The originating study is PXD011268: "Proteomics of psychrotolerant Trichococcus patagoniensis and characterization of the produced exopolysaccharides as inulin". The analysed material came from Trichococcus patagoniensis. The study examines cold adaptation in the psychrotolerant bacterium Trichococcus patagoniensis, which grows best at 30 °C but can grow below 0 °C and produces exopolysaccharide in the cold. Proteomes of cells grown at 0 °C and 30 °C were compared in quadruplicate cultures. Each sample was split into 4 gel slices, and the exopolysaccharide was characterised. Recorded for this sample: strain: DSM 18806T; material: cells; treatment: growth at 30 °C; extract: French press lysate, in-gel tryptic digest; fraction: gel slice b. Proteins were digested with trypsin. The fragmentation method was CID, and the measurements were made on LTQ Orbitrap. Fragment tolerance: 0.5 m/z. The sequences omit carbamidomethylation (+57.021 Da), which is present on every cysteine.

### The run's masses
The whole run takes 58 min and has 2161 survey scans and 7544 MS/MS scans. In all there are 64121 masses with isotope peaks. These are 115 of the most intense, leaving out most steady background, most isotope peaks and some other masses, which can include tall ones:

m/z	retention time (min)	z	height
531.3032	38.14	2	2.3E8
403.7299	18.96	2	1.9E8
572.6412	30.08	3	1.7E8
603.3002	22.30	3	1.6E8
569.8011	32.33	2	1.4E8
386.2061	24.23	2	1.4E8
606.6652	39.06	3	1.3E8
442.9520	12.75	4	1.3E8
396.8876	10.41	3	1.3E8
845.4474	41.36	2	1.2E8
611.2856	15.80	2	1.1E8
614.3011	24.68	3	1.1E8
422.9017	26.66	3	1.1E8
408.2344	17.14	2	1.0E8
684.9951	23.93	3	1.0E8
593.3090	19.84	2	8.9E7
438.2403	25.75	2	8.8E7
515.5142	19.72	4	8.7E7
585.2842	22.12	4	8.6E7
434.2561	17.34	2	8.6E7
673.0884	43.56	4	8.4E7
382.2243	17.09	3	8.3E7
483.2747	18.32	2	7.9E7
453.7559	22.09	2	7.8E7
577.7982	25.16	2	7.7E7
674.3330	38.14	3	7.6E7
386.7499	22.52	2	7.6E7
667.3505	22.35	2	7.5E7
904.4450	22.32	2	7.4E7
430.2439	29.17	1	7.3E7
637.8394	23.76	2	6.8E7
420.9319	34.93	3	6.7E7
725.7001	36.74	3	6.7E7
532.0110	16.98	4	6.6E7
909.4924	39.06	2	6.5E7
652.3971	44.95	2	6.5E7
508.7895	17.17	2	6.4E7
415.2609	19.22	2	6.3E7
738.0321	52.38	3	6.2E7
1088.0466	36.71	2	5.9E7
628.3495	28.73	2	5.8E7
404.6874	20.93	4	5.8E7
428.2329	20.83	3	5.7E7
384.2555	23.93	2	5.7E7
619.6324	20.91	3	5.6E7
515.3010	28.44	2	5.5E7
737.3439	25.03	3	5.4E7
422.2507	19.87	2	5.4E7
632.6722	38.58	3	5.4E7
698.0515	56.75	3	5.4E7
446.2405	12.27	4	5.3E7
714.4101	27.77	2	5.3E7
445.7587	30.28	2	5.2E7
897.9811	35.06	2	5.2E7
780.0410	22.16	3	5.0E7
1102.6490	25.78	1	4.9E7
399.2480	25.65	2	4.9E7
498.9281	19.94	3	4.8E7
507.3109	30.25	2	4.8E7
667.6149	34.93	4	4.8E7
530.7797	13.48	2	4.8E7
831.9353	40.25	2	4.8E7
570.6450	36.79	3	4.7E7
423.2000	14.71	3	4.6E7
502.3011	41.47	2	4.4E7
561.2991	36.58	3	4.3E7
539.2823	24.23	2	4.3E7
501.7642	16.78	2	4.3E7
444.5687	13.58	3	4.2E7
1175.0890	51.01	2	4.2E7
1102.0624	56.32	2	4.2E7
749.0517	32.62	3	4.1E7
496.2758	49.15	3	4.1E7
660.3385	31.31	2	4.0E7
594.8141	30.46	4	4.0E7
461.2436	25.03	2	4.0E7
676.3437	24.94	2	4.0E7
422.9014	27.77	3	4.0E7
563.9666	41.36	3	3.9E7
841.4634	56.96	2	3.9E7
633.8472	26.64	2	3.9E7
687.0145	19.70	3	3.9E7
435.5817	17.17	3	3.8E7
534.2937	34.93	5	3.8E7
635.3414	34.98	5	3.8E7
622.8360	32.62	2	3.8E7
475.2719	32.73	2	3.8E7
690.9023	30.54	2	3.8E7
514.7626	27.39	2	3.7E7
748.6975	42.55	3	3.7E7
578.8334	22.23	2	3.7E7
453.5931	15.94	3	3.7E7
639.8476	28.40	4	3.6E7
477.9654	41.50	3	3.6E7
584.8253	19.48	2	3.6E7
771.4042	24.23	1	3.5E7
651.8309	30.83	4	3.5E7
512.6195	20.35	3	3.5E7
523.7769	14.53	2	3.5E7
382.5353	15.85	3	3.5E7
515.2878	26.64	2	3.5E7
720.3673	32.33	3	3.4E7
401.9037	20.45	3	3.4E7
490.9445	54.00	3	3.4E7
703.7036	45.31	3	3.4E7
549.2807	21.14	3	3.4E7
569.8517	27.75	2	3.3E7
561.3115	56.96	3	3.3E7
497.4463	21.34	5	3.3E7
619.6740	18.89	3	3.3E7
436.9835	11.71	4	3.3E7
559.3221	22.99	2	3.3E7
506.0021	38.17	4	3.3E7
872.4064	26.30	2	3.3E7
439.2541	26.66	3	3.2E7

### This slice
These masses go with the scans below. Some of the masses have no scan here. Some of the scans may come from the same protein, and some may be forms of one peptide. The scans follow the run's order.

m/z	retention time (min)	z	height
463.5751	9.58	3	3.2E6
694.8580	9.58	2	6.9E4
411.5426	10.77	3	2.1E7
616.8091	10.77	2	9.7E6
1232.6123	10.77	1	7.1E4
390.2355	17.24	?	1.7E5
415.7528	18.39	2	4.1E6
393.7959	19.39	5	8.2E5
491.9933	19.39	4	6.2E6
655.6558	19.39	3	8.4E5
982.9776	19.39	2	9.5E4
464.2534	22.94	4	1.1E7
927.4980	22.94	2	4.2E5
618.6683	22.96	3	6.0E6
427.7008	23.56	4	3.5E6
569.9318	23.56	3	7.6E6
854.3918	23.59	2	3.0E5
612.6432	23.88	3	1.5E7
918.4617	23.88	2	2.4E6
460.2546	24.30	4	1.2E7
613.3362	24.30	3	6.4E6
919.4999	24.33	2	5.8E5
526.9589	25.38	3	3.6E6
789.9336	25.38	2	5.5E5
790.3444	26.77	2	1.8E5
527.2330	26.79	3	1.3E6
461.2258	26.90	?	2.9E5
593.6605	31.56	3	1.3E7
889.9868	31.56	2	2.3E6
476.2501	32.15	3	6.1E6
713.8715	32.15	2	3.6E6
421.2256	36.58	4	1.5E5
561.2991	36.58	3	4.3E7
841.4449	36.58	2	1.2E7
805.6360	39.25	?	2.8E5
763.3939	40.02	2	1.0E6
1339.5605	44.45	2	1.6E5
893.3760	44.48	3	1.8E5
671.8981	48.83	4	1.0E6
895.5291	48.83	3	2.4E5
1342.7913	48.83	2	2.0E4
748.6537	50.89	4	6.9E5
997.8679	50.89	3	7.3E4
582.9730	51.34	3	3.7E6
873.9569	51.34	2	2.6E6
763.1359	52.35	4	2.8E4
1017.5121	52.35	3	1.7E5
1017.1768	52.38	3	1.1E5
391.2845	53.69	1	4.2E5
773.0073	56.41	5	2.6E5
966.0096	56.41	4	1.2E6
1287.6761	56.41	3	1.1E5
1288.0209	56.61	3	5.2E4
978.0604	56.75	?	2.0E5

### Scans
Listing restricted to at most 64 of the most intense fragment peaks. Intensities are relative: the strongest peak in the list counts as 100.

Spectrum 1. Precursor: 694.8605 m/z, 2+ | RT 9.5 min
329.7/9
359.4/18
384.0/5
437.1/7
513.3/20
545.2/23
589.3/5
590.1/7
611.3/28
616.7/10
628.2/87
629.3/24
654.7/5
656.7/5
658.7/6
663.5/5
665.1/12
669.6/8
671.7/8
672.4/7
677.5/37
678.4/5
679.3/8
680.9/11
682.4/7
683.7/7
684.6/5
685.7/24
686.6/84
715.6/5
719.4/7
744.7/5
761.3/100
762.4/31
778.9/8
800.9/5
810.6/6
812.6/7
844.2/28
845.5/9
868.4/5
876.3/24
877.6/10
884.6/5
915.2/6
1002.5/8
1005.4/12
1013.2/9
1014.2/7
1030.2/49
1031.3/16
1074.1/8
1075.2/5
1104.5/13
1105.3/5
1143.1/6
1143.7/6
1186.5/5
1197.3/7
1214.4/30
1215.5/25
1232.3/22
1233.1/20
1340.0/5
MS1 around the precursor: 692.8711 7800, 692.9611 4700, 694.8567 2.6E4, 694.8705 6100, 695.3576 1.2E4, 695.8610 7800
First choice: RKVEDSEGEIAR
Confidence: confident
From: Phosphoenolpyruvate-protein phosphotransferase (C8U37_10192, A0A2T5IR09)
Annotated peaks: {"359.4": "y3", "513.3": "b4", "545.2": "y5", "611.3": "b5-NH3", "616.7": "y11++", "628.2": "b5", "629.3": "b5 13C", "685.7": "precursor-H2O++", "686.6": "precursor-NH3++", "761.3": "y7", "762.4": "y7 13C", "844.2": "b7", "876.3": "y8", "1002.5": "a9", "1005.4": "y9", "1030.2": "b9", "1031.3": "b9 13C", "1104.5": "y10", "1105.3": "y10 13C", "1186.5": "a11", "1214.4": "b11", "1215.5": "b11 13C", "1232.3": "y11"}

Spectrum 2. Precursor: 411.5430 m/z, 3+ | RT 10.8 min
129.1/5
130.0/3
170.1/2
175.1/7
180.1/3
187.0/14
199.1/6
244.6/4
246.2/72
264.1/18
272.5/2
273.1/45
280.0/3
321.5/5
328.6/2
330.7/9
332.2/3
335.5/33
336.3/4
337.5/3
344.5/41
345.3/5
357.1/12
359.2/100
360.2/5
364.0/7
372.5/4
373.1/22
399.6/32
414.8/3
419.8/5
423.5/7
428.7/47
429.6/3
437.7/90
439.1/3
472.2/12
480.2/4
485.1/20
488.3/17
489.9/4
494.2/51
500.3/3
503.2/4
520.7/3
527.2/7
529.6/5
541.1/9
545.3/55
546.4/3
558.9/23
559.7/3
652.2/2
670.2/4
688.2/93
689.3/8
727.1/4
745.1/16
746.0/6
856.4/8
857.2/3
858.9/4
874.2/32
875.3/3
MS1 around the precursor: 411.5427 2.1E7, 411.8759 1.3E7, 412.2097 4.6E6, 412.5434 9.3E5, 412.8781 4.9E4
Compared with scan 1, this peptide measures about 156.10 Da lighter. The peaks in common include that scan's y3 and y5. Moved by the same mass: that scan's b4 to 357.1 (b3 here), b5 to 472.2 (b4 here), b7 to 688.2 (b6 here), b9 to 874.2 (b8 here).
First choice: KVEDSEGEIAR
Confidence: confident
From: Phosphoenolpyruvate-protein phosphotransferase (C8U37_10192, A0A2T5IR09)
Annotated peaks: {"175.1": "y1", "246.2": "y2", "264.1": "y5-H2O++", "273.1": "y5++", "280.0": "b5++", "344.5": "b6++", "357.1": "b3", "359.2": "y3", "360.2": "y3 13C", "373.1": "b7++", "428.7": "b8-H2O++", "437.7": "b8++", "472.2": "b4", "485.1": "b9-H2O++", "488.3": "y4", "494.2": "b9++", "503.2": "y9++", "541.1": "b5-H2O", "545.3": "y5", "546.4": "y5 13C", "688.2": "b6", "689.3": "b6 13C", "745.1": "b7", "746.0": "b7 13C", "874.2": "b8", "875.3": "b8 13C"}

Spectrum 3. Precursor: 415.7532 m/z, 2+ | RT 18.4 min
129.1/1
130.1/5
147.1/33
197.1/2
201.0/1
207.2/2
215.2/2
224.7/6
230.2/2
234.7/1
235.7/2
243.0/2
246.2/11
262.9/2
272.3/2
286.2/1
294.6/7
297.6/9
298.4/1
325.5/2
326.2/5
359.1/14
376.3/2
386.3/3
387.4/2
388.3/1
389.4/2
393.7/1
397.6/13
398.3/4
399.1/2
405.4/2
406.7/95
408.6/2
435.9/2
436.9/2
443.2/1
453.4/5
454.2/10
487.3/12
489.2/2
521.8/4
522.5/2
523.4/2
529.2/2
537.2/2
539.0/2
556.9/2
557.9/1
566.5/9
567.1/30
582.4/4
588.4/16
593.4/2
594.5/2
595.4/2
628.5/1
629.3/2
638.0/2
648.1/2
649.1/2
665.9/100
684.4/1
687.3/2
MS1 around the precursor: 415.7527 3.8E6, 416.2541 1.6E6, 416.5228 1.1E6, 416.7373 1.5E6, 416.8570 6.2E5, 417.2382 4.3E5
First choice: EITQIVK
Confidence: leaning
From: Phosphoenolpyruvate-protein phosphotransferase (C8U37_10192, A0A2T5IR09), if the peptide is right
Annotated peaks: {"130.1": "y1-NH3", "147.1": "y1", "246.2": "y2", "326.2": "b3-H2O", "359.1": "y3", "406.7": "precursor-H2O++", "454.2": "b4-H2O", "487.3": "y4", "588.4": "y5"}

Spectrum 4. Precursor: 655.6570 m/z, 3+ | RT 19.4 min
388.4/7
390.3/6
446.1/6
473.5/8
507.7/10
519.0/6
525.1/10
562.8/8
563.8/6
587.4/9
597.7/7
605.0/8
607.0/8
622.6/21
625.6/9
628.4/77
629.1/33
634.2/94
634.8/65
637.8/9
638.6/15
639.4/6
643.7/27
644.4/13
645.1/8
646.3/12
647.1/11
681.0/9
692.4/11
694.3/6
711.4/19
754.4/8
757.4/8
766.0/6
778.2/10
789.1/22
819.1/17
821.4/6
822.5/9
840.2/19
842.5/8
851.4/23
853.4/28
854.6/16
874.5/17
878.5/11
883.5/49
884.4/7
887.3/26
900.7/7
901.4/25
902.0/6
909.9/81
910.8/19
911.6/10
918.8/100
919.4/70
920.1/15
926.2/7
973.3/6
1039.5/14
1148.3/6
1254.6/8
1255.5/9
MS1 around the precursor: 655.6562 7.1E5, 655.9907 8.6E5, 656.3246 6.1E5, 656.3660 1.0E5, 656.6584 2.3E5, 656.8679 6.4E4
First choice: KAEEFSSM(ox)QAEWHKLK
Confidence: confident
From: Phosphoenolpyruvate-protein phosphotransferase (C8U37_10192, A0A2T5IR09)
Annotated peaks: {"388.4": "y3", "525.1": "y4", "637.8": "y10++", "681.0": "y11++", "692.4": "b6", "694.3": "y5-NH3", "711.4": "y5", "754.4": "y12++", "819.1": "y13++", "822.5": "y6-H2O", "840.2": "y6", "853.4": "b14++", "874.5": "y14-H2O++", "883.5": "y14++", "909.9": "b15++", "918.8": "y15++", "926.2": "b8", "1039.5": "y8", "1254.6": "b11"}

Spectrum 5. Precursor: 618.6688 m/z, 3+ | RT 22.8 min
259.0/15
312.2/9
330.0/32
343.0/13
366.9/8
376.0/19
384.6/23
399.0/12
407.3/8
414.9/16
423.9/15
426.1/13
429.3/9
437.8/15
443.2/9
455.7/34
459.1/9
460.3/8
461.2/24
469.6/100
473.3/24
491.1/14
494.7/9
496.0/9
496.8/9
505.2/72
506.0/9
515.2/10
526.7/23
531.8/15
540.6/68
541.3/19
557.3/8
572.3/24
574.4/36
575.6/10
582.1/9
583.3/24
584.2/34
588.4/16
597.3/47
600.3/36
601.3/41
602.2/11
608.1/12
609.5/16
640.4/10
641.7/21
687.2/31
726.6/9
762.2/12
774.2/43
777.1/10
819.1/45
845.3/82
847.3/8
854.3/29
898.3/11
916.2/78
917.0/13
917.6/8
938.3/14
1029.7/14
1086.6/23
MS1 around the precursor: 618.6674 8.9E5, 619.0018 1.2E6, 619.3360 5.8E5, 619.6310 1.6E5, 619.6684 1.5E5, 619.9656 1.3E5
First choice: M(ox)KNHLQGIAASDGIAIAK
Confidence: confident
From: Phosphoenolpyruvate-protein phosphotransferase (C8U37_10192, A0A2T5IR09)
Annotated peaks: {"259.0": "b2-NH3", "384.6": "b6++", "459.1": "y10++", "469.6": "b8++", "505.2": "b9++", "515.2": "y5 or y11++", "531.8": "b10-H2O++", "540.6": "b10++", "572.3": "y6", "584.2": "b11++", "608.1": "y13++", "641.7": "b12++", "687.2": "y7", "726.6": "b14++", "762.2": "b15++", "774.2": "y8", "819.1": "b16++", "845.3": "y9", "854.3": "b17++ or y17++", "916.2": "y10", "938.3": "b8", "1086.6": "y12"}

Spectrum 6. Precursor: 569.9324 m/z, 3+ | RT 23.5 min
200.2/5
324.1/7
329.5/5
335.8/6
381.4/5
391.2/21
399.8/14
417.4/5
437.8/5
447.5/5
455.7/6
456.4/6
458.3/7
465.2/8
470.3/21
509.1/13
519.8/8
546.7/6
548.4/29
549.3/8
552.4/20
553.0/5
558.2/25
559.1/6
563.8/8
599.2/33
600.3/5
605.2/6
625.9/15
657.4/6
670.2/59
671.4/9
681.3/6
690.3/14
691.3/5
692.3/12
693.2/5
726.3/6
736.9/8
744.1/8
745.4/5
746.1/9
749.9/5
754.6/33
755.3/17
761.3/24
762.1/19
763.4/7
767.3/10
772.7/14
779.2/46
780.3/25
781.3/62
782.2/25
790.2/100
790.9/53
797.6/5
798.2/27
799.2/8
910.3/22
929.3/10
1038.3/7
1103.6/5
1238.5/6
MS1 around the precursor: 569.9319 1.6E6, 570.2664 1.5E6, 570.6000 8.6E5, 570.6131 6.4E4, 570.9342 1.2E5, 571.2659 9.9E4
Relative to scan 4, the neutral mass is about 257.17 Da lighter. Recurring here: scan 4's b6. Shifted by that mass, divided by the ion's charge: scan 4's b15++ to 781.3 (b13++ here), y10++ to 509.1 (y8++ here), y11++ to 552.4 (y9++ here), y12++ to 625.9 (y10++ here), y13++ to 690.3 (y11++ here).
First choice: KAEEFSSMQAEWHK
Confidence: confident
From: Phosphoenolpyruvate-protein phosphotransferase (C8U37_10192, A0A2T5IR09)
Annotated peaks: {"399.8": "y6++", "455.7": "b8++", "465.2": "y7++", "470.3": "y3", "509.1": "y8++", "519.8": "b9++", "552.4": "y9++", "563.8": "precursor-H2O+++", "599.2": "y4", "600.3": "y4 13C", "605.2": "b5", "625.9": "y10++", "670.2": "y5", "681.3": "y11-H2O++", "690.3": "y11++", "692.3": "b6", "693.2": "b6 13C", "754.6": "y12++", "761.3": "b7-H2O", "779.2": "b7", "781.3": "b13++", "790.2": "y13++", "798.2": "y6", "799.2": "y6 13C", "910.3": "b8", "929.3": "y7", "1038.3": "b9", "1238.5": "b11"}

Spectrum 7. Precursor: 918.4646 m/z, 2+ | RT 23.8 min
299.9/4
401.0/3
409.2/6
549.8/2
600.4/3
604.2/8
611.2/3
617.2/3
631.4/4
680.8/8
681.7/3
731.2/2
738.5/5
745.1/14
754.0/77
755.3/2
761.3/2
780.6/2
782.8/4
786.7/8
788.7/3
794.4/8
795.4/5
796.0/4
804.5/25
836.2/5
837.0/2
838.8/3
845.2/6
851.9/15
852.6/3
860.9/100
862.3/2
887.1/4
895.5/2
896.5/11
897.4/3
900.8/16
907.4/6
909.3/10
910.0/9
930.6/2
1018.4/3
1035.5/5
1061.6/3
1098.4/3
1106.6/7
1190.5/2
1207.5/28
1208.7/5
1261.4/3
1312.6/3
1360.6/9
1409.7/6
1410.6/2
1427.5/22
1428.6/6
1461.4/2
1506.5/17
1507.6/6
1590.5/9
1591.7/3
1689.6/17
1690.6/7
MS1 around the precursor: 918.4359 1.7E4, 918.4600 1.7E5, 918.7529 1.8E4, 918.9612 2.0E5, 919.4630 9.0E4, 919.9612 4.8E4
First choice: DLTPSDTAQLNRDYVK
Confidence: confident
From: Phosphoenolpyruvate-protein phosphotransferase (C8U37_10192, A0A2T5IR09)
Annotated peaks: {"604.2": "y10++", "611.2": "b6-H2O", "754.0": "y13++", "786.7": "b14-H2O++", "794.4": "y6", "804.5": "y14++", "851.9": "y15-H2O++", "860.9": "y15++", "907.4": "y7", "909.3": "precursor-H2O++", "1018.4": "y8-NH3", "1035.5": "y8", "1106.6": "y9", "1190.5": "y10-NH3", "1207.5": "y10", "1208.7": "y10 13C", "1312.6": "b12", "1427.5": "b13", "1428.6": "b13 13C", "1506.5": "y13", "1507.6": "y13 13C", "1590.5": "b14", "1689.6": "b15", "1690.6": "b15 13C"}

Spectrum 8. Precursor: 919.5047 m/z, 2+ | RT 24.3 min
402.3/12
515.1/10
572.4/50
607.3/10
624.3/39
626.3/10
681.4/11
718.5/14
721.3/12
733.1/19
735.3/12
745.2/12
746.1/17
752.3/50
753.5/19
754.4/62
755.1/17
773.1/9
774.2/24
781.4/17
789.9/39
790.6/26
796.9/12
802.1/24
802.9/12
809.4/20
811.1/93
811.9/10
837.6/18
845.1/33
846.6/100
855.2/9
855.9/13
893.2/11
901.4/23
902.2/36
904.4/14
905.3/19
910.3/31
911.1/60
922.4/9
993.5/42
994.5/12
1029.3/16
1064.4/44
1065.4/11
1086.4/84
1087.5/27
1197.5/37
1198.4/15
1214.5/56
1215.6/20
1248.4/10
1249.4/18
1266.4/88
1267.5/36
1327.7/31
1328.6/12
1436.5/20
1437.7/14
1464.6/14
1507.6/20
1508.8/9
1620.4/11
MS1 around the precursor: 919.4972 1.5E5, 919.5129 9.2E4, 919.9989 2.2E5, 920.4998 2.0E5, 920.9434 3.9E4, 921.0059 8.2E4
Compared with scan 5, the neutral mass is about 15.99 Da lighter. The peaks in common include that scan's y6, y8, y9 and y12. Moved by the same mass, divided by the ion's charge: that scan's b8 to 922.4, b15++ to 754.4, b16++ to 811.1.
First choice: MKNHLQGIAASDGIAIAK
Confidence: confident
From: Phosphoenolpyruvate-protein phosphotransferase (C8U37_10192, A0A2T5IR09)
Annotated peaks: {"402.3": "y4", "515.1": "y5", "572.4": "y6", "607.3": "b5-NH3", "624.3": "b5", "733.1": "y15++", "735.3": "b6-NH3", "752.3": "b6", "754.4": "b15++", "774.2": "y8", "789.9": "y16++", "809.4": "b7", "811.1": "b16++", "845.1": "y9", "846.6": "b17++", "904.4": "b8-H2O", "905.3": "b8-NH3", "910.3": "precursor-H2O++", "922.4": "b8", "993.5": "b9", "994.5": "b9 13C", "1029.3": "y11", "1064.4": "b10", "1065.4": "b10 13C", "1086.4": "y12", "1087.5": "y12 13C", "1214.5": "y13", "1215.6": "y13 13C", "1248.4": "b12-H2O", "1249.4": "b12-NH3", "1266.4": "b12", "1267.5": "b12 13C", "1327.7": "y14", "1328.6": "y14 13C", "1436.5": "b14", "1437.7": "b14 13C", "1464.6": "y15", "1507.6": "b15", "1508.8": "b15 13C"}

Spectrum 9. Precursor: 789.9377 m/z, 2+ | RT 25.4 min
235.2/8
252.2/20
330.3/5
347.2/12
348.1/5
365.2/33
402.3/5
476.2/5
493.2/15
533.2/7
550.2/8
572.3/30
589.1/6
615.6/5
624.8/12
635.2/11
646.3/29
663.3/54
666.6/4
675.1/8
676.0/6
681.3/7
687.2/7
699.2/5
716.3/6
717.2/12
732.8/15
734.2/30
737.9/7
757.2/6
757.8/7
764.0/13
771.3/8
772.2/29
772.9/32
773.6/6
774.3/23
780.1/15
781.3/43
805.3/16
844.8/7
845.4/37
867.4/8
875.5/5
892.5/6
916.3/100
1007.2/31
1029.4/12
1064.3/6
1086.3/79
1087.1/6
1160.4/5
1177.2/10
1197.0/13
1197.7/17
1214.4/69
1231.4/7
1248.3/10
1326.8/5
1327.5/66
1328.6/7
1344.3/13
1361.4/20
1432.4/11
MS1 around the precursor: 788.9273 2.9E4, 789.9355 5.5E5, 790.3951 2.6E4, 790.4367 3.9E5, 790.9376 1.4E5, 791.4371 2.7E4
Against scan 8, this peptide measures about 259.13 Da lighter. The peaks in common include scan 8's y6, y8, y9, y11, y12, y13, y14 and y15++. Moved by the same mass: that scan's b5 to 365.2 (b3 here), b6 to 493.2 (b4 here), b7 to 550.2 (b5 here), b8 to 663.3 (b6 here), b9 to 734.2 (b7 here).
First choice: NHLQGIAASDGIAIAK
Confidence: confident
From: Phosphoenolpyruvate-protein phosphotransferase (C8U37_10192, A0A2T5IR09)
Annotated peaks: {"235.2": "b2-NH3", "252.2": "b2", "347.2": "b3-H2O", "365.2": "b3", "402.3": "y4", "476.2": "b4-NH3", "493.2": "b4", "533.2": "b5-NH3", "550.2": "b5", "572.3": "y6", "624.8": "b13++", "635.2": "a6", "646.3": "b6-NH3", "663.3": "b6", "681.3": "b14++", "687.2": "y7", "716.3": "b7-H2O", "717.2": "b7-NH3", "732.8": "y15++", "734.2": "b7", "757.2": "y8-NH3", "774.3": "y8", "781.3": "precursor-H2O++", "805.3": "b8", "845.4": "y9", "892.5": "b9", "916.3": "y10", "1007.2": "b10", "1029.4": "y11", "1064.3": "b11", "1086.3": "y12", "1087.1": "y12 13C", "1160.4": "b12-NH3", "1177.2": "b12", "1197.7": "y13-NH3", "1214.4": "y13", "1231.4": "b13-NH3", "1248.3": "b13", "1327.5": "y14", "1328.6": "y14 13C", "1361.4": "b14", "1432.4": "b15"}

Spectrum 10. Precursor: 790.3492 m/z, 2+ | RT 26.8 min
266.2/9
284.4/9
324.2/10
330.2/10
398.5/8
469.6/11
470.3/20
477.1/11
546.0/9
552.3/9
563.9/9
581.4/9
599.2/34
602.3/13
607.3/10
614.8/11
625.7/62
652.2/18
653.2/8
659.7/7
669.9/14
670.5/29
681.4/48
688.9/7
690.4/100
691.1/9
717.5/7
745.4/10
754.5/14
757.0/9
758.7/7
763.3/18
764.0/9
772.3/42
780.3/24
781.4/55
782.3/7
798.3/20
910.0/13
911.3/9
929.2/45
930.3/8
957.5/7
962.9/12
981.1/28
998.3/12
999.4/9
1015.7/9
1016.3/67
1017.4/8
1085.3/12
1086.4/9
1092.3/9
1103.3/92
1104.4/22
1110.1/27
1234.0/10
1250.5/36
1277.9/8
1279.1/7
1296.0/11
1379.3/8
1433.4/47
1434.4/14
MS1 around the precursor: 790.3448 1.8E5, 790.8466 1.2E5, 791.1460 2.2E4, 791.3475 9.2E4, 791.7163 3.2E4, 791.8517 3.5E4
Relative to scan 6, this peptide measures about 128.09 Da lighter. The peaks in common include scan 6's y3, y4, y6, y7, y9++, y10++ and y11++. Moved by the same mass: scan 6's b5 to 477.1 (b4 here), b6 to 563.9 (b5 here), b9 to 910.0 (b8 here), b11 to 1110.1 (b10 here).
First choice: AEEFSSMQAEWHK
Confidence: confident
From: Phosphoenolpyruvate-protein phosphotransferase (C8U37_10192, A0A2T5IR09)
Annotated peaks: {"330.2": "b3", "470.3": "y3", "477.1": "b4", "546.0": "b5-H2O", "552.3": "y9++", "563.9": "b5", "599.2": "y4", "625.7": "y10++", "652.2": "y5-H2O", "681.4": "y11-H2O++", "690.4": "y11++", "780.3": "y6-H2O", "781.4": "precursor-H2O++", "798.3": "y6", "910.0": "b8", "929.2": "y7", "930.3": "y7 13C", "981.1": "b9", "998.3": "y8-H2O", "999.4": "y8-H2O 13C", "1016.3": "y8", "1017.4": "y8 13C", "1085.3": "y9-H2O", "1086.4": "y9-H2O 13C", "1092.3": "b10-H2O", "1103.3": "y9", "1104.4": "y9 13C", "1110.1": "b10", "1250.5": "y10", "1379.3": "y11", "1433.4": "b12", "1434.4": "b12 13C"}

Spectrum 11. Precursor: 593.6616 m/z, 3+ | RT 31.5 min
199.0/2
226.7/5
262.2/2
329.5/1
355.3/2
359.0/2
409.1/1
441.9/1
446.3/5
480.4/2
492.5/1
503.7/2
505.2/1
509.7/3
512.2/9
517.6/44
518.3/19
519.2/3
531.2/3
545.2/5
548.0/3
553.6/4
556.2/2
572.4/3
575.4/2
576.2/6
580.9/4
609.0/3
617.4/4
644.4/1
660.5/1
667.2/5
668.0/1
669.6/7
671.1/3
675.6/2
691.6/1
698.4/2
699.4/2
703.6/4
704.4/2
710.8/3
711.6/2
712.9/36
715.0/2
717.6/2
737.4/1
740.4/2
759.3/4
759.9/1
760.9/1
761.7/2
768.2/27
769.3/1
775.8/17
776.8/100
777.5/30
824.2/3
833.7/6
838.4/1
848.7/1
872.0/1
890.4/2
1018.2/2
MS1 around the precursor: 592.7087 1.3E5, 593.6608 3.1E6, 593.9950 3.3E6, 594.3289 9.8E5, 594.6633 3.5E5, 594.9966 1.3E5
First choice: LLQSFETAKSEVSAIR
Confidence: confident
From: Phosphoenolpyruvate-protein phosphotransferase (C8U37_10192, A0A2T5IR09)
Annotated peaks: {"446.3": "y4", "509.7": "b9++", "512.2": "y14-H2O+++", "531.2": "y10++", "545.2": "y5", "667.2": "b12++", "669.6": "y12++", "710.8": "b13++", "712.9": "y13++", "768.2": "y14-H2O++ or y14-NH3++", "776.8": "y14++", "833.7": "y15++"}

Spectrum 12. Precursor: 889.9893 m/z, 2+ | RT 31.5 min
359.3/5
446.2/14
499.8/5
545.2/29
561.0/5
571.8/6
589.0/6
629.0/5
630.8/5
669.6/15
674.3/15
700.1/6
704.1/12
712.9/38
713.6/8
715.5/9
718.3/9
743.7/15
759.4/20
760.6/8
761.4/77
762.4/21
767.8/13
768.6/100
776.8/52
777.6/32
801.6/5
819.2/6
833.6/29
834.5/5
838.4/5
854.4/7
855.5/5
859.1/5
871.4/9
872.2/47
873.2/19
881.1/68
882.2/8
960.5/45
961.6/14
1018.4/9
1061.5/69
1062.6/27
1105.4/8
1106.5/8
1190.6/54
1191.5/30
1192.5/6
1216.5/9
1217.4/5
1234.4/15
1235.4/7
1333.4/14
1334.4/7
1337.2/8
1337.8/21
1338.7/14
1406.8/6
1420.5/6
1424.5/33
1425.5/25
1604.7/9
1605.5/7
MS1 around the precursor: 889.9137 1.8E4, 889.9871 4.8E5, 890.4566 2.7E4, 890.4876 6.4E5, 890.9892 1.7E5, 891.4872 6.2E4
Same neutral mass as scan 11, in a different charge state and at about the same time. Recurring here: that scan's y4, y5, y12++, y13++, y14++ and y15++.
First choice: LLQSFETAKSEVSAIR
Confidence: confident
From: Phosphoenolpyruvate-protein phosphotransferase (C8U37_10192, A0A2T5IR09)
Annotated peaks: {"359.3": "y3", "446.2": "y4", "545.2": "y5", "669.6": "y12++", "674.3": "y6", "712.9": "y13++", "718.3": "b6", "761.4": "y7", "762.4": "y7 13C", "767.8": "y14-H2O++", "776.8": "y14++", "819.2": "b7", "833.6": "y15++", "871.4": "y8-H2O", "881.1": "precursor-H2O++", "960.5": "y9", "961.6": "y9 13C", "1018.4": "b9", "1061.5": "y10", "1062.6": "y10 13C", "1105.4": "b10", "1190.6": "y11", "1191.5": "y11 13C", "1216.5": "b11-H2O", "1217.4": "b11-H2O 13C", "1337.8": "y12", "1338.7": "y12 13C", "1406.8": "y13-H2O", "1420.5": "b13", "1424.5": "y13", "1425.5": "y13 13C", "1604.7": "b15", "1605.5": "b15 13C"}

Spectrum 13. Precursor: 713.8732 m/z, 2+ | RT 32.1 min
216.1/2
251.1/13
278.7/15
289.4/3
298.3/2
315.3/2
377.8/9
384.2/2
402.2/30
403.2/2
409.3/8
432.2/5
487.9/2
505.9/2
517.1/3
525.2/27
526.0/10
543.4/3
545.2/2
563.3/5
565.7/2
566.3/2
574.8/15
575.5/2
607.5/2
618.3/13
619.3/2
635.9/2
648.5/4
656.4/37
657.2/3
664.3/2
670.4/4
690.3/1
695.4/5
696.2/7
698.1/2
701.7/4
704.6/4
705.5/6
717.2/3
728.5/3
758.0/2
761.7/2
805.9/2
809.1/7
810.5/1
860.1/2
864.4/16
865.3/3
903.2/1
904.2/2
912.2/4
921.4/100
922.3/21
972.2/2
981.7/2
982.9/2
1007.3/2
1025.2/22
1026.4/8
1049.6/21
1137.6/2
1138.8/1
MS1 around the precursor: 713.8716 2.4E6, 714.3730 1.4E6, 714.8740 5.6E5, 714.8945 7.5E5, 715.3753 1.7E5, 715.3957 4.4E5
First choice: DYVKGFVTDIGGR
Confidence: confident
From: Phosphoenolpyruvate-protein phosphotransferase (C8U37_10192, A0A2T5IR09)
Annotated peaks: {"251.1": "a2", "402.2": "y4", "403.2": "y4 13C", "525.2": "y10++", "545.2": "b5-H2O", "563.3": "b5", "574.8": "y11++", "618.3": "y6", "619.3": "y6 13C", "656.4": "y12++", "864.4": "y8", "865.3": "y8 13C", "921.4": "y9", "922.3": "y9 13C", "1049.6": "y10"}

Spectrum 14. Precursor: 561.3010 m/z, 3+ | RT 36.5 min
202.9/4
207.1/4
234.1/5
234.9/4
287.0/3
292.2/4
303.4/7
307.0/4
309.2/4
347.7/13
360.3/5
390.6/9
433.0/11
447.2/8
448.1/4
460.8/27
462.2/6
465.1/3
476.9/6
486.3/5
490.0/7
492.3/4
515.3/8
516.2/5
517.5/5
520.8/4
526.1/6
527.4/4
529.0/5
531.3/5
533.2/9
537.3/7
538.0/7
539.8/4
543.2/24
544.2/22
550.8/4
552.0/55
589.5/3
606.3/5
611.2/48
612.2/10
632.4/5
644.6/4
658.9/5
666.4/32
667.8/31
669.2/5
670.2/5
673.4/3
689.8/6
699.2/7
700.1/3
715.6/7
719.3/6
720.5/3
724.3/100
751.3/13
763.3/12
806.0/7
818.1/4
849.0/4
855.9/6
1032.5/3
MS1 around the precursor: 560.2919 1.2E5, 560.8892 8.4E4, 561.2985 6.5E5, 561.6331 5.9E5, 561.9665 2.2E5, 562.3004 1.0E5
First choice: AYLLTEPDLSFEKR
Confidence: confident
From: Phosphoenolpyruvate-protein phosphotransferase (C8U37_10192, A0A2T5IR09)
Annotated peaks: {"390.6": "y6++", "433.0": "a4", "543.2": "b10-H2O++", "552.0": "b10++", "611.2": "y10++", "666.4": "y5", "667.8": "y11++", "724.3": "y12++", "806.0": "y13++"}

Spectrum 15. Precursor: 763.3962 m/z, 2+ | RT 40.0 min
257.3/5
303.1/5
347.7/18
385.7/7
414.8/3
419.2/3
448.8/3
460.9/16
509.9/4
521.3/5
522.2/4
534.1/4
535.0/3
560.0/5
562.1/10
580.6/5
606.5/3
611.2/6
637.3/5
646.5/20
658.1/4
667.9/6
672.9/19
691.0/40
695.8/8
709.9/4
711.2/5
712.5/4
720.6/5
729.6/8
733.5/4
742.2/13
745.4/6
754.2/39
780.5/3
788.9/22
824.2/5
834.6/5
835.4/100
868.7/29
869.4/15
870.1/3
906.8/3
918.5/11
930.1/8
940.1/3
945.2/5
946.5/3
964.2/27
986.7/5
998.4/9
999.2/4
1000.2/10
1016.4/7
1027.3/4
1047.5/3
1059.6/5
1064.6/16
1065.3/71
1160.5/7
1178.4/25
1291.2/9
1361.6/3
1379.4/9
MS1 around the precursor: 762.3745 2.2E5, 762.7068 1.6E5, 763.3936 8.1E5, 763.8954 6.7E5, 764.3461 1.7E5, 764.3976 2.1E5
First choice: AYLLTEPDLSFEK
Confidence: confident
From: Phosphoenolpyruvate-protein phosphotransferase (C8U37_10192, A0A2T5IR09)
Annotated peaks: {"347.7": "b3", "460.9": "b4", "509.9": "y4", "534.1": "a5", "562.1": "b5", "646.5": "y11++", "672.9": "b6-H2O", "691.0": "b6", "754.2": "precursor-H2O++", "835.4": "y7", "964.2": "y8", "998.4": "b9-H2O", "1016.4": "b9", "1065.3": "y9", "1178.4": "y10", "1291.2": "y11", "1379.4": "b12"}

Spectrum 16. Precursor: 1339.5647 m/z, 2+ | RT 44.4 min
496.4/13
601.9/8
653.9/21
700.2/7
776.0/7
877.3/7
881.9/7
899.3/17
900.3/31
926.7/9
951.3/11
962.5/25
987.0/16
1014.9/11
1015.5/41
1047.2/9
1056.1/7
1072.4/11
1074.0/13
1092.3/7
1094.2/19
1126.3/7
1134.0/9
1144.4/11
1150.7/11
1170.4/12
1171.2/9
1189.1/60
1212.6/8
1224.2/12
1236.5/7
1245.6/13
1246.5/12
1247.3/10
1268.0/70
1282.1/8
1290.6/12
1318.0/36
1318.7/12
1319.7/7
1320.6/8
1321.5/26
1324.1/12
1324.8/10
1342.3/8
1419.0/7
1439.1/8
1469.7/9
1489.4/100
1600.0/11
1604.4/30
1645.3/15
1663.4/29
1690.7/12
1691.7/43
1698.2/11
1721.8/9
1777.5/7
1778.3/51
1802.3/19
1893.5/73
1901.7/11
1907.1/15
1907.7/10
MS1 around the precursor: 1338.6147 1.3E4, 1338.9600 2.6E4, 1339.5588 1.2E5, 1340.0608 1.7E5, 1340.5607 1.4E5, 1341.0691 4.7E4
First choice: TEFLYMDSSDFPTEDEQFDAYK
Confidence: confident
From: Phosphoenolpyruvate-protein phosphotransferase (C8U37_10192, A0A2T5IR09)
Annotated peaks: {"653.9": "b5", "900.3": "y7 or b7", "987.0": "b8", "1015.5": "y8", "1056.1": "b9-H2O", "1074.0": "b9", "1094.2": "y18++", "1126.3": "y9-H2O", "1144.4": "y9", "1150.7": "y19++", "1189.1": "b10", "1224.2": "y20++", "1342.3": "y11", "1489.4": "y12", "1604.4": "y13", "1663.4": "b14", "1691.7": "y14", "1778.3": "y15", "1893.5": "y16", "1907.7": "b16"}

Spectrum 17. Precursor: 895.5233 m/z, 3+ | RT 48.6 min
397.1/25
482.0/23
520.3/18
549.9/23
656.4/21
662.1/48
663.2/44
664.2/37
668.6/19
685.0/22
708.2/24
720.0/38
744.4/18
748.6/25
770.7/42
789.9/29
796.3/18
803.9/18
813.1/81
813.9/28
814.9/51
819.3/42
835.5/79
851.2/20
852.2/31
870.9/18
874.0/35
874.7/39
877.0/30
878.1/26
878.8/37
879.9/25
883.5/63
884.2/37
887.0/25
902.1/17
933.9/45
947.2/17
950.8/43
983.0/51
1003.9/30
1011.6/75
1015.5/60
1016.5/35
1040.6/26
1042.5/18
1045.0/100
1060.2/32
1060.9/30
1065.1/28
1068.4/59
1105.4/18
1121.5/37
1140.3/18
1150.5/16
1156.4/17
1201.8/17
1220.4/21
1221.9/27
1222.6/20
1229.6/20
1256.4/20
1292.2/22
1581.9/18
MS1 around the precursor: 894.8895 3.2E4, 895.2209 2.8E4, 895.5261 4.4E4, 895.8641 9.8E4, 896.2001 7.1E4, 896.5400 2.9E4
First choice: VLSHLLGVKIPNPSTITEEVIVVAR
Confidence: fairly confident
From: Phosphoenolpyruvate-protein phosphotransferase (C8U37_10192, A0A2T5IR09)
Annotated peaks: {"656.4": "y6", "685.0": "b13++", "803.9": "y15-H2O++", "813.1": "y15++", "819.3": "b8", "835.5": "b16++", "877.0": "b17-H2O++", "933.9": "y17++", "950.8": "b18++", "983.0": "y18++", "1011.6": "y19++", "1015.5": "y9", "1016.5": "y9 13C", "1042.5": "b10-H2O", "1065.1": "b20++", "1068.4": "y20++", "1121.5": "b21++", "1220.4": "b23++", "1229.6": "y11"}

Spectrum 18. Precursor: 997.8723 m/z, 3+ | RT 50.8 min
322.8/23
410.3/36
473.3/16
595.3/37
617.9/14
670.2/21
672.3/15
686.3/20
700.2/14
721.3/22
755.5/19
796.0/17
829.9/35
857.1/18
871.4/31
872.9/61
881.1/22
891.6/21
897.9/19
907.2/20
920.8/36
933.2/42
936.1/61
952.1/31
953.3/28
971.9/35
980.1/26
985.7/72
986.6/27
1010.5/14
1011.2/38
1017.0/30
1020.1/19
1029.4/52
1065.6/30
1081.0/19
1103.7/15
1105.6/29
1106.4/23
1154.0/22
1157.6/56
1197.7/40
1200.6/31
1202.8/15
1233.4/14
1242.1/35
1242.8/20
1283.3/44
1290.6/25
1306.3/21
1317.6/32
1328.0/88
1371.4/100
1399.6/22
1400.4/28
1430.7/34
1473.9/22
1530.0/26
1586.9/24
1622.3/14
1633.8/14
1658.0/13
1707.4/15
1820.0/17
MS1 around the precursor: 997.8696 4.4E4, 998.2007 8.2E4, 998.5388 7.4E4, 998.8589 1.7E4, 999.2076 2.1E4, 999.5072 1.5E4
First choice: HIELAANIGTPKDLEGVIANGAEAVGLYR
Confidence: fairly confident
From: Phosphoenolpyruvate-protein phosphotransferase (C8U37_10192, A0A2T5IR09)
Annotated peaks: {"721.3": "a7", "796.0": "b24+++", "891.6": "a9", "971.9": "b19++", "1020.1": "b20-H2O++", "1029.4": "b20++", "1065.6": "y21++", "1157.6": "b23++", "1242.8": "b25++", "1328.0": "b27++", "1371.4": "y27++", "1400.4": "b28-H2O++", "1473.9": "b14"}

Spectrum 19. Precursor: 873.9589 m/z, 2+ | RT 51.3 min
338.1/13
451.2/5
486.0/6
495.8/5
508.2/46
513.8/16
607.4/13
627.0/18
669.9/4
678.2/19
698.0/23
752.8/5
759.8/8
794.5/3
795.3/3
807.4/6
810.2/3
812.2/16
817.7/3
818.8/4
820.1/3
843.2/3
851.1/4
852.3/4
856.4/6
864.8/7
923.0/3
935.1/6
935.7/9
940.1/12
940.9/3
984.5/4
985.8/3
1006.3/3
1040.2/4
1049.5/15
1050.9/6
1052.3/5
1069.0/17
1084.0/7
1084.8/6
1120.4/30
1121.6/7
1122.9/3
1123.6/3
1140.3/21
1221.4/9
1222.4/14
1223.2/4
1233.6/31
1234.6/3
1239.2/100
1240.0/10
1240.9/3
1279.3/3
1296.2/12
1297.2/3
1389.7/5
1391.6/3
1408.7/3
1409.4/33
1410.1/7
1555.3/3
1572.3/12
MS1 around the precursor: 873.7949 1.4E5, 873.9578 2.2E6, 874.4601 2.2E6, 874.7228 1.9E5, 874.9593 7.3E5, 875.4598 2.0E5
First choice: DLEGVIANGAEAVGLYR
Confidence: confident
From: Phosphoenolpyruvate-protein phosphotransferase (C8U37_10192, A0A2T5IR09)
Annotated peaks: {"338.1": "y2", "451.2": "y3", "486.0": "a5", "508.2": "y4", "513.8": "b5", "627.0": "b6", "678.2": "y6", "698.0": "b7", "759.8": "y15++", "795.3": "b8-NH3", "812.2": "b8", "851.1": "b9-H2O", "864.8": "precursor-H2O++", "940.1": "b10", "1049.5": "y10", "1052.3": "b11-NH3", "1069.0": "b11", "1120.4": "y11", "1121.6": "y11 13C", "1140.3": "b12", "1221.4": "b13-H2O", "1222.4": "b13-NH3", "1223.2": "b13-NH3 13C", "1233.6": "y12", "1234.6": "y12 13C", "1239.2": "b13", "1279.3": "b14-NH3", "1296.2": "b14", "1297.2": "b14 13C", "1389.7": "y14", "1391.6": "b15-H2O", "1409.4": "b15", "1572.3": "b16"}

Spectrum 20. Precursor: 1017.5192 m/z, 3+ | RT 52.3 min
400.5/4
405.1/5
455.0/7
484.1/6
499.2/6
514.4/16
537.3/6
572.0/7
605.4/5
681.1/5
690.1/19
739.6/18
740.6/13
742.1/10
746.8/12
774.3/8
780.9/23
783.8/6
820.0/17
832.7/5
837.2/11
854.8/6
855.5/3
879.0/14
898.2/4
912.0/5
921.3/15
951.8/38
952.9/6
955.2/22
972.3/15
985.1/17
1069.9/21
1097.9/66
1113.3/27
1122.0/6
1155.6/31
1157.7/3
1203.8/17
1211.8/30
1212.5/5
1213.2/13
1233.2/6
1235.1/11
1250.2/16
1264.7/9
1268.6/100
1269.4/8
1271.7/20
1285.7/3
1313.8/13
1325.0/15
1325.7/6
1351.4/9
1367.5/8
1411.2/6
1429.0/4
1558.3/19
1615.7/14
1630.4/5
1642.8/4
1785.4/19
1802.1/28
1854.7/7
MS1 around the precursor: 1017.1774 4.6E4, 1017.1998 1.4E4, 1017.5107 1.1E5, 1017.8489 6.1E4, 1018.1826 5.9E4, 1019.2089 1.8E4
First choice: DGDIIILDGLDGDVFINPDEETLAAYKK as its M+1 isotope
Confidence: fairly confident
From: Phosphoenolpyruvate-protein phosphotransferase (C8U37_10192, A0A2T5IR09)
Annotated peaks: {"820.0": "y14++", "837.2": "b8-H2O", "921.3": "y25+++", "955.2": "y17++", "1069.9": "y19++", "1097.9": "y20++", "1155.6": "y21++", "1211.8": "y22++", "1235.1": "b23++", "1268.6": "y23++", "1325.0": "y24++", "1411.2": "b14", "1558.3": "b15", "1785.4": "b17"}

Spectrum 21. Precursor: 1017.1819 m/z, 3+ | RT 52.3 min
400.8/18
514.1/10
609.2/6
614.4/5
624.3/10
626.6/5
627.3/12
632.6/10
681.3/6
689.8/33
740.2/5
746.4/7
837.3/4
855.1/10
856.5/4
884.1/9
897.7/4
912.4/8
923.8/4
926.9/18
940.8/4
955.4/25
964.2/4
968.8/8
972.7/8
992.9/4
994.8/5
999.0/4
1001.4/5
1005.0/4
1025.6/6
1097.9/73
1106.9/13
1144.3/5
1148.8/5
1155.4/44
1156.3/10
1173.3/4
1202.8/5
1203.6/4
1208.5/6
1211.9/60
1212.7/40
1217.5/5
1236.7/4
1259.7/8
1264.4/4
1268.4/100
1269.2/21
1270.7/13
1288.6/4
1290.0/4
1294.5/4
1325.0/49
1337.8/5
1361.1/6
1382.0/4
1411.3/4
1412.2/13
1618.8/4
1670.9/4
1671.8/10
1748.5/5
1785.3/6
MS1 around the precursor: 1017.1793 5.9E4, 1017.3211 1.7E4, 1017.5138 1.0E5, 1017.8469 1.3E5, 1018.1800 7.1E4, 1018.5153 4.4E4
First choice: DGDIIILDGLDGDVFINPDEETLAAYKK
Confidence: confident
From: Phosphoenolpyruvate-protein phosphotransferase (C8U37_10192, A0A2T5IR09)
Annotated peaks: {"514.1": "b5", "609.2": "b6-H2O", "627.3": "b6", "632.6": "y11++", "689.8": "y12++", "746.4": "y13++", "837.3": "b8-H2O", "884.1": "y24+++", "912.4": "b9", "926.9": "y16++", "955.4": "y17++", "1097.9": "y20++", "1155.4": "y21++", "1211.9": "y22++", "1259.7": "y23-H2O++", "1264.4": "y11", "1268.4": "y23++", "1270.7": "b24++", "1294.5": "b13-H2O", "1325.0": "y24++", "1671.8": "b16"}

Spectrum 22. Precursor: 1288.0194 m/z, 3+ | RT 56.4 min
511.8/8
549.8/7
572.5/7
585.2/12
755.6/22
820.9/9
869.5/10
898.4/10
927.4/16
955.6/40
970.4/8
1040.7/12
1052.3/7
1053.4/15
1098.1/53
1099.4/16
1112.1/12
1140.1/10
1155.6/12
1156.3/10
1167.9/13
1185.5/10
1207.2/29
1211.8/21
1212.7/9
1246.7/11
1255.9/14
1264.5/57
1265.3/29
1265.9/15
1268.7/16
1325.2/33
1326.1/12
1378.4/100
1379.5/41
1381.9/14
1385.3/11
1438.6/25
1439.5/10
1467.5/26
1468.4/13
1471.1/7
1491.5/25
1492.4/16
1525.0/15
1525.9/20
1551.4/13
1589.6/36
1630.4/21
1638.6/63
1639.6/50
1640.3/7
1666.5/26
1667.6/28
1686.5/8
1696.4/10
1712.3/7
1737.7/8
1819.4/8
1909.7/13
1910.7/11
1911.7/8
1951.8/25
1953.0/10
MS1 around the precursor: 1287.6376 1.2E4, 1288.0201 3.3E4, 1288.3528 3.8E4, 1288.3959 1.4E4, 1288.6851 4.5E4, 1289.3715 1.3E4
First choice: EITQIVKDGDIIILDGLDGDVFINPDEETLAAYKK as its M+1 isotope
Confidence: confident
From: Phosphoenolpyruvate-protein phosphotransferase (C8U37_10192, A0A2T5IR09)
Annotated peaks: {"549.8": "b10++", "585.2": "b5", "869.5": "y15++", "927.4": "b8", "955.6": "y17++", "1052.3": "y9", "1053.4": "b20-H2O++", "1098.1": "y20++", "1112.1": "b21++", "1155.6": "y21++", "1185.5": "b22++", "1211.8": "y22++", "1264.5": "y11", "1268.7": "y23++", "1325.2": "y24++", "1378.4": "y12", "1379.5": "y12 13C", "1381.9": "y25++", "1438.6": "b13", "1439.5": "b13 13C", "1467.5": "y27++", "1491.5": "y13", "1492.4": "y13 13C", "1525.0": "y28++ or b28-H2O++", "1589.6": "y29++", "1638.6": "y14", "1639.6": "y14 13C", "1712.3": "b32++", "1737.7": "y15", "1909.7": "y17", "1910.7": "y17 13C", "1951.8": "b18", "1953.0": "b18 13C"}

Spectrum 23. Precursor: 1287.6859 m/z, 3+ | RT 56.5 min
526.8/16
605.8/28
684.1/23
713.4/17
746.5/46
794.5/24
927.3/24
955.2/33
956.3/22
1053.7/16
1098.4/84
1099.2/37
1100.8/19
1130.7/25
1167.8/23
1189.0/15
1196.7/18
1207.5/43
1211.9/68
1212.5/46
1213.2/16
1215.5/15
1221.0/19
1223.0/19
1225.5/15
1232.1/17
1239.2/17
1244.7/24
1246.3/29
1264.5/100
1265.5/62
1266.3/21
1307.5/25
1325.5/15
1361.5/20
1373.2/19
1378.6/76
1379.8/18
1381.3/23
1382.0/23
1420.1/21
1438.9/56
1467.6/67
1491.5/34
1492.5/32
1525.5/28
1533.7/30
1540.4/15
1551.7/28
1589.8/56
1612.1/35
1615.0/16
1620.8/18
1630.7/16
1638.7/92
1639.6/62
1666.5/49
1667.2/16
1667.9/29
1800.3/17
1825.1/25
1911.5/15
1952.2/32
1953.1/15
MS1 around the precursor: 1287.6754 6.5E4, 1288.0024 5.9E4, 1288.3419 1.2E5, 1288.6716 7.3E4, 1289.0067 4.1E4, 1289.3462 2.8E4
Relative to scan 21, this peptide measures about 811.51 Da heavier. Recurring here: that scan's y11, y13++, y17++ and y22++. Shifted by that mass: scan 21's b5 to 1325.5 (b12 here).
First choice: EITQIVKDGDIIILDGLDGDVFINPDEETLAAYKK
Confidence: confident
From: Phosphoenolpyruvate-protein phosphotransferase (C8U37_10192, A0A2T5IR09)
Annotated peaks: {"526.8": "y9++", "684.1": "b6", "713.4": "y19+++", "746.5": "y13++", "794.5": "y7", "927.3": "b8", "955.2": "y17++", "1053.7": "b20-H2O++", "1098.4": "y20++", "1130.7": "y31+++", "1211.9": "y22++", "1212.5": "b11", "1244.7": "y34+++", "1264.5": "y11", "1265.5": "y11 13C", "1307.5": "b12-H2O", "1325.5": "b12", "1361.5": "y12-NH3", "1378.6": "y12", "1382.0": "y25++", "1438.9": "y26++ or b13", "1467.6": "y27++", "1491.5": "y13", "1492.5": "y13 13C", "1533.7": "b14-H2O", "1551.7": "b14", "1589.8": "y29++", "1620.8": "y14-H2O", "1638.7": "y14", "1639.6": "y14 13C", "1667.9": "b31-H2O++", "1952.2": "b18", "1953.1": "b18 13C"}

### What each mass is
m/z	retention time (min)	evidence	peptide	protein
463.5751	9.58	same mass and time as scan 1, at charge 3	RKVEDSEGEIAR	Phosphoenolpyruvate-protein phosphotransferase (A0A2T5IR09)
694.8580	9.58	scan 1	RKVEDSEGEIAR	Phosphoenolpyruvate-protein phosphotransferase (A0A2T5IR09)
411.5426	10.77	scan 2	KVEDSEGEIAR	Phosphoenolpyruvate-protein phosphotransferase (A0A2T5IR09)
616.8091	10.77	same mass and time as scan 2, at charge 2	KVEDSEGEIAR	Phosphoenolpyruvate-protein phosphotransferase (A0A2T5IR09)
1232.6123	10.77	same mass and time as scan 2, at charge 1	KVEDSEGEIAR	Phosphoenolpyruvate-protein phosphotransferase (A0A2T5IR09)
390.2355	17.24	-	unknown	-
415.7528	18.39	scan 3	EITQIVK (uncertain)	Phosphoenolpyruvate-protein phosphotransferase (A0A2T5IR09), if the peptide is right
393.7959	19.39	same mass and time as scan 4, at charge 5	KAEEFSSM(ox)QAEWHKLK	Phosphoenolpyruvate-protein phosphotransferase (A0A2T5IR09)
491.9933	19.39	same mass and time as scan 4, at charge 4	KAEEFSSM(ox)QAEWHKLK	Phosphoenolpyruvate-protein phosphotransferase (A0A2T5IR09)
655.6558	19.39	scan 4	KAEEFSSM(ox)QAEWHKLK	Phosphoenolpyruvate-protein phosphotransferase (A0A2T5IR09)
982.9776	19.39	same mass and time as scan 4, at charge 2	KAEEFSSM(ox)QAEWHKLK	Phosphoenolpyruvate-protein phosphotransferase (A0A2T5IR09)
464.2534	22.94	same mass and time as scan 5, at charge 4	M(ox)KNHLQGIAASDGIAIAK	Phosphoenolpyruvate-protein phosphotransferase (A0A2T5IR09)
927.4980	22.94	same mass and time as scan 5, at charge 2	M(ox)KNHLQGIAASDGIAIAK	Phosphoenolpyruvate-protein phosphotransferase (A0A2T5IR09)
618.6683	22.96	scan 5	M(ox)KNHLQGIAASDGIAIAK	Phosphoenolpyruvate-protein phosphotransferase (A0A2T5IR09)
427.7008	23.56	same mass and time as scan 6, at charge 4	KAEEFSSMQAEWHK	Phosphoenolpyruvate-protein phosphotransferase (A0A2T5IR09)
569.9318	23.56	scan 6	KAEEFSSMQAEWHK	Phosphoenolpyruvate-protein phosphotransferase (A0A2T5IR09)
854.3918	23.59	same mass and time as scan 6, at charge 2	KAEEFSSMQAEWHK	Phosphoenolpyruvate-protein phosphotransferase (A0A2T5IR09)
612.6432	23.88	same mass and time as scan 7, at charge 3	DLTPSDTAQLNRDYVK	Phosphoenolpyruvate-protein phosphotransferase (A0A2T5IR09)
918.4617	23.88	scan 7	DLTPSDTAQLNRDYVK	Phosphoenolpyruvate-protein phosphotransferase (A0A2T5IR09)
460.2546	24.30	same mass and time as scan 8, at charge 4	MKNHLQGIAASDGIAIAK	Phosphoenolpyruvate-protein phosphotransferase (A0A2T5IR09)
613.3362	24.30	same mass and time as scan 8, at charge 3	MKNHLQGIAASDGIAIAK	Phosphoenolpyruvate-protein phosphotransferase (A0A2T5IR09)
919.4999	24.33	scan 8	MKNHLQGIAASDGIAIAK	Phosphoenolpyruvate-protein phosphotransferase (A0A2T5IR09)
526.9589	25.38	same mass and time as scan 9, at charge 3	NHLQGIAASDGIAIAK	Phosphoenolpyruvate-protein phosphotransferase (A0A2T5IR09)
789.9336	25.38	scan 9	NHLQGIAASDGIAIAK	Phosphoenolpyruvate-protein phosphotransferase (A0A2T5IR09)
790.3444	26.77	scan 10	AEEFSSMQAEWHK	Phosphoenolpyruvate-protein phosphotransferase (A0A2T5IR09)
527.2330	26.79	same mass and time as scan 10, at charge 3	AEEFSSMQAEWHK	Phosphoenolpyruvate-protein phosphotransferase (A0A2T5IR09)
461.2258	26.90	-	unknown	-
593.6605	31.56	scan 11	LLQSFETAKSEVSAIR	Phosphoenolpyruvate-protein phosphotransferase (A0A2T5IR09)
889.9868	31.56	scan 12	LLQSFETAKSEVSAIR	Phosphoenolpyruvate-protein phosphotransferase (A0A2T5IR09)
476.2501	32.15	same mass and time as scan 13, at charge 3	DYVKGFVTDIGGR	Phosphoenolpyruvate-protein phosphotransferase (A0A2T5IR09)
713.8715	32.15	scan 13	DYVKGFVTDIGGR	Phosphoenolpyruvate-protein phosphotransferase (A0A2T5IR09)
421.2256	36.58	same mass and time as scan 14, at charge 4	AYLLTEPDLSFEKR	Phosphoenolpyruvate-protein phosphotransferase (A0A2T5IR09)
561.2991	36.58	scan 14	AYLLTEPDLSFEKR	Phosphoenolpyruvate-protein phosphotransferase (A0A2T5IR09)
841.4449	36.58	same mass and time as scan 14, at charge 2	AYLLTEPDLSFEKR	Phosphoenolpyruvate-protein phosphotransferase (A0A2T5IR09)
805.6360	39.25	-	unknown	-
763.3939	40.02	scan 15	AYLLTEPDLSFEK	Phosphoenolpyruvate-protein phosphotransferase (A0A2T5IR09)
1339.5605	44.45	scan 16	TEFLYMDSSDFPTEDEQFDAYK	Phosphoenolpyruvate-protein phosphotransferase (A0A2T5IR09)
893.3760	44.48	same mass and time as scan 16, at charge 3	TEFLYMDSSDFPTEDEQFDAYK	Phosphoenolpyruvate-protein phosphotransferase (A0A2T5IR09)
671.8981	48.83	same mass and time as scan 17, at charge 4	VLSHLLGVKIPNPSTITEEVIVVAR	Phosphoenolpyruvate-protein phosphotransferase (A0A2T5IR09)
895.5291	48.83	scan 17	VLSHLLGVKIPNPSTITEEVIVVAR	Phosphoenolpyruvate-protein phosphotransferase (A0A2T5IR09)
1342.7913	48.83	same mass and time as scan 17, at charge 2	VLSHLLGVKIPNPSTITEEVIVVAR	Phosphoenolpyruvate-protein phosphotransferase (A0A2T5IR09)
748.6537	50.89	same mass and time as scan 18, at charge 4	HIELAANIGTPKDLEGVIANGAEAVGLYR	Phosphoenolpyruvate-protein phosphotransferase (A0A2T5IR09)
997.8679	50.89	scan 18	HIELAANIGTPKDLEGVIANGAEAVGLYR	Phosphoenolpyruvate-protein phosphotransferase (A0A2T5IR09)
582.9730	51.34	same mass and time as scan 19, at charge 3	DLEGVIANGAEAVGLYR	Phosphoenolpyruvate-protein phosphotransferase (A0A2T5IR09)
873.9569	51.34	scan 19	DLEGVIANGAEAVGLYR	Phosphoenolpyruvate-protein phosphotransferase (A0A2T5IR09)
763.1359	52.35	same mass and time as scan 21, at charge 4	DGDIIILDGLDGDVFINPDEETLAAYKK	Phosphoenolpyruvate-protein phosphotransferase (A0A2T5IR09)
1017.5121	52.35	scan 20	DGDIIILDGLDGDVFINPDEETLAAYKK as its M+1 isotope	Phosphoenolpyruvate-protein phosphotransferase (A0A2T5IR09)
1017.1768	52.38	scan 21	DGDIIILDGLDGDVFINPDEETLAAYKK	Phosphoenolpyruvate-protein phosphotransferase (A0A2T5IR09)
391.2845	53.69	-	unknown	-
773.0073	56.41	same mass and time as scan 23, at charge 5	EITQIVKDGDIIILDGLDGDVFINPDEETLAAYKK	Phosphoenolpyruvate-protein phosphotransferase (A0A2T5IR09)
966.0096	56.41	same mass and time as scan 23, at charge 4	EITQIVKDGDIIILDGLDGDVFINPDEETLAAYKK	Phosphoenolpyruvate-protein phosphotransferase (A0A2T5IR09)
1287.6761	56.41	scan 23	EITQIVKDGDIIILDGLDGDVFINPDEETLAAYKK	Phosphoenolpyruvate-protein phosphotransferase (A0A2T5IR09)
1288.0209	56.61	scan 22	EITQIVKDGDIIILDGLDGDVFINPDEETLAAYKK as its M+1 isotope	Phosphoenolpyruvate-protein phosphotransferase (A0A2T5IR09)
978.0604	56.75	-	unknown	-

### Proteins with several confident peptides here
- Scans 1, 2, 4, 5, 6, 7, 8, 9, 10, 11, 12, 13, 14, 15, 16, 17, 18, 19, 20, 21, 22 and 23: 18 peptides of Phosphoenolpyruvate-protein phosphotransferase (C8U37_10192, A0A2T5IR09). These scans cover residues 1-59, 139-188, 209-259 and 270-320 of its 577 residues. Scan 3 may belong here too.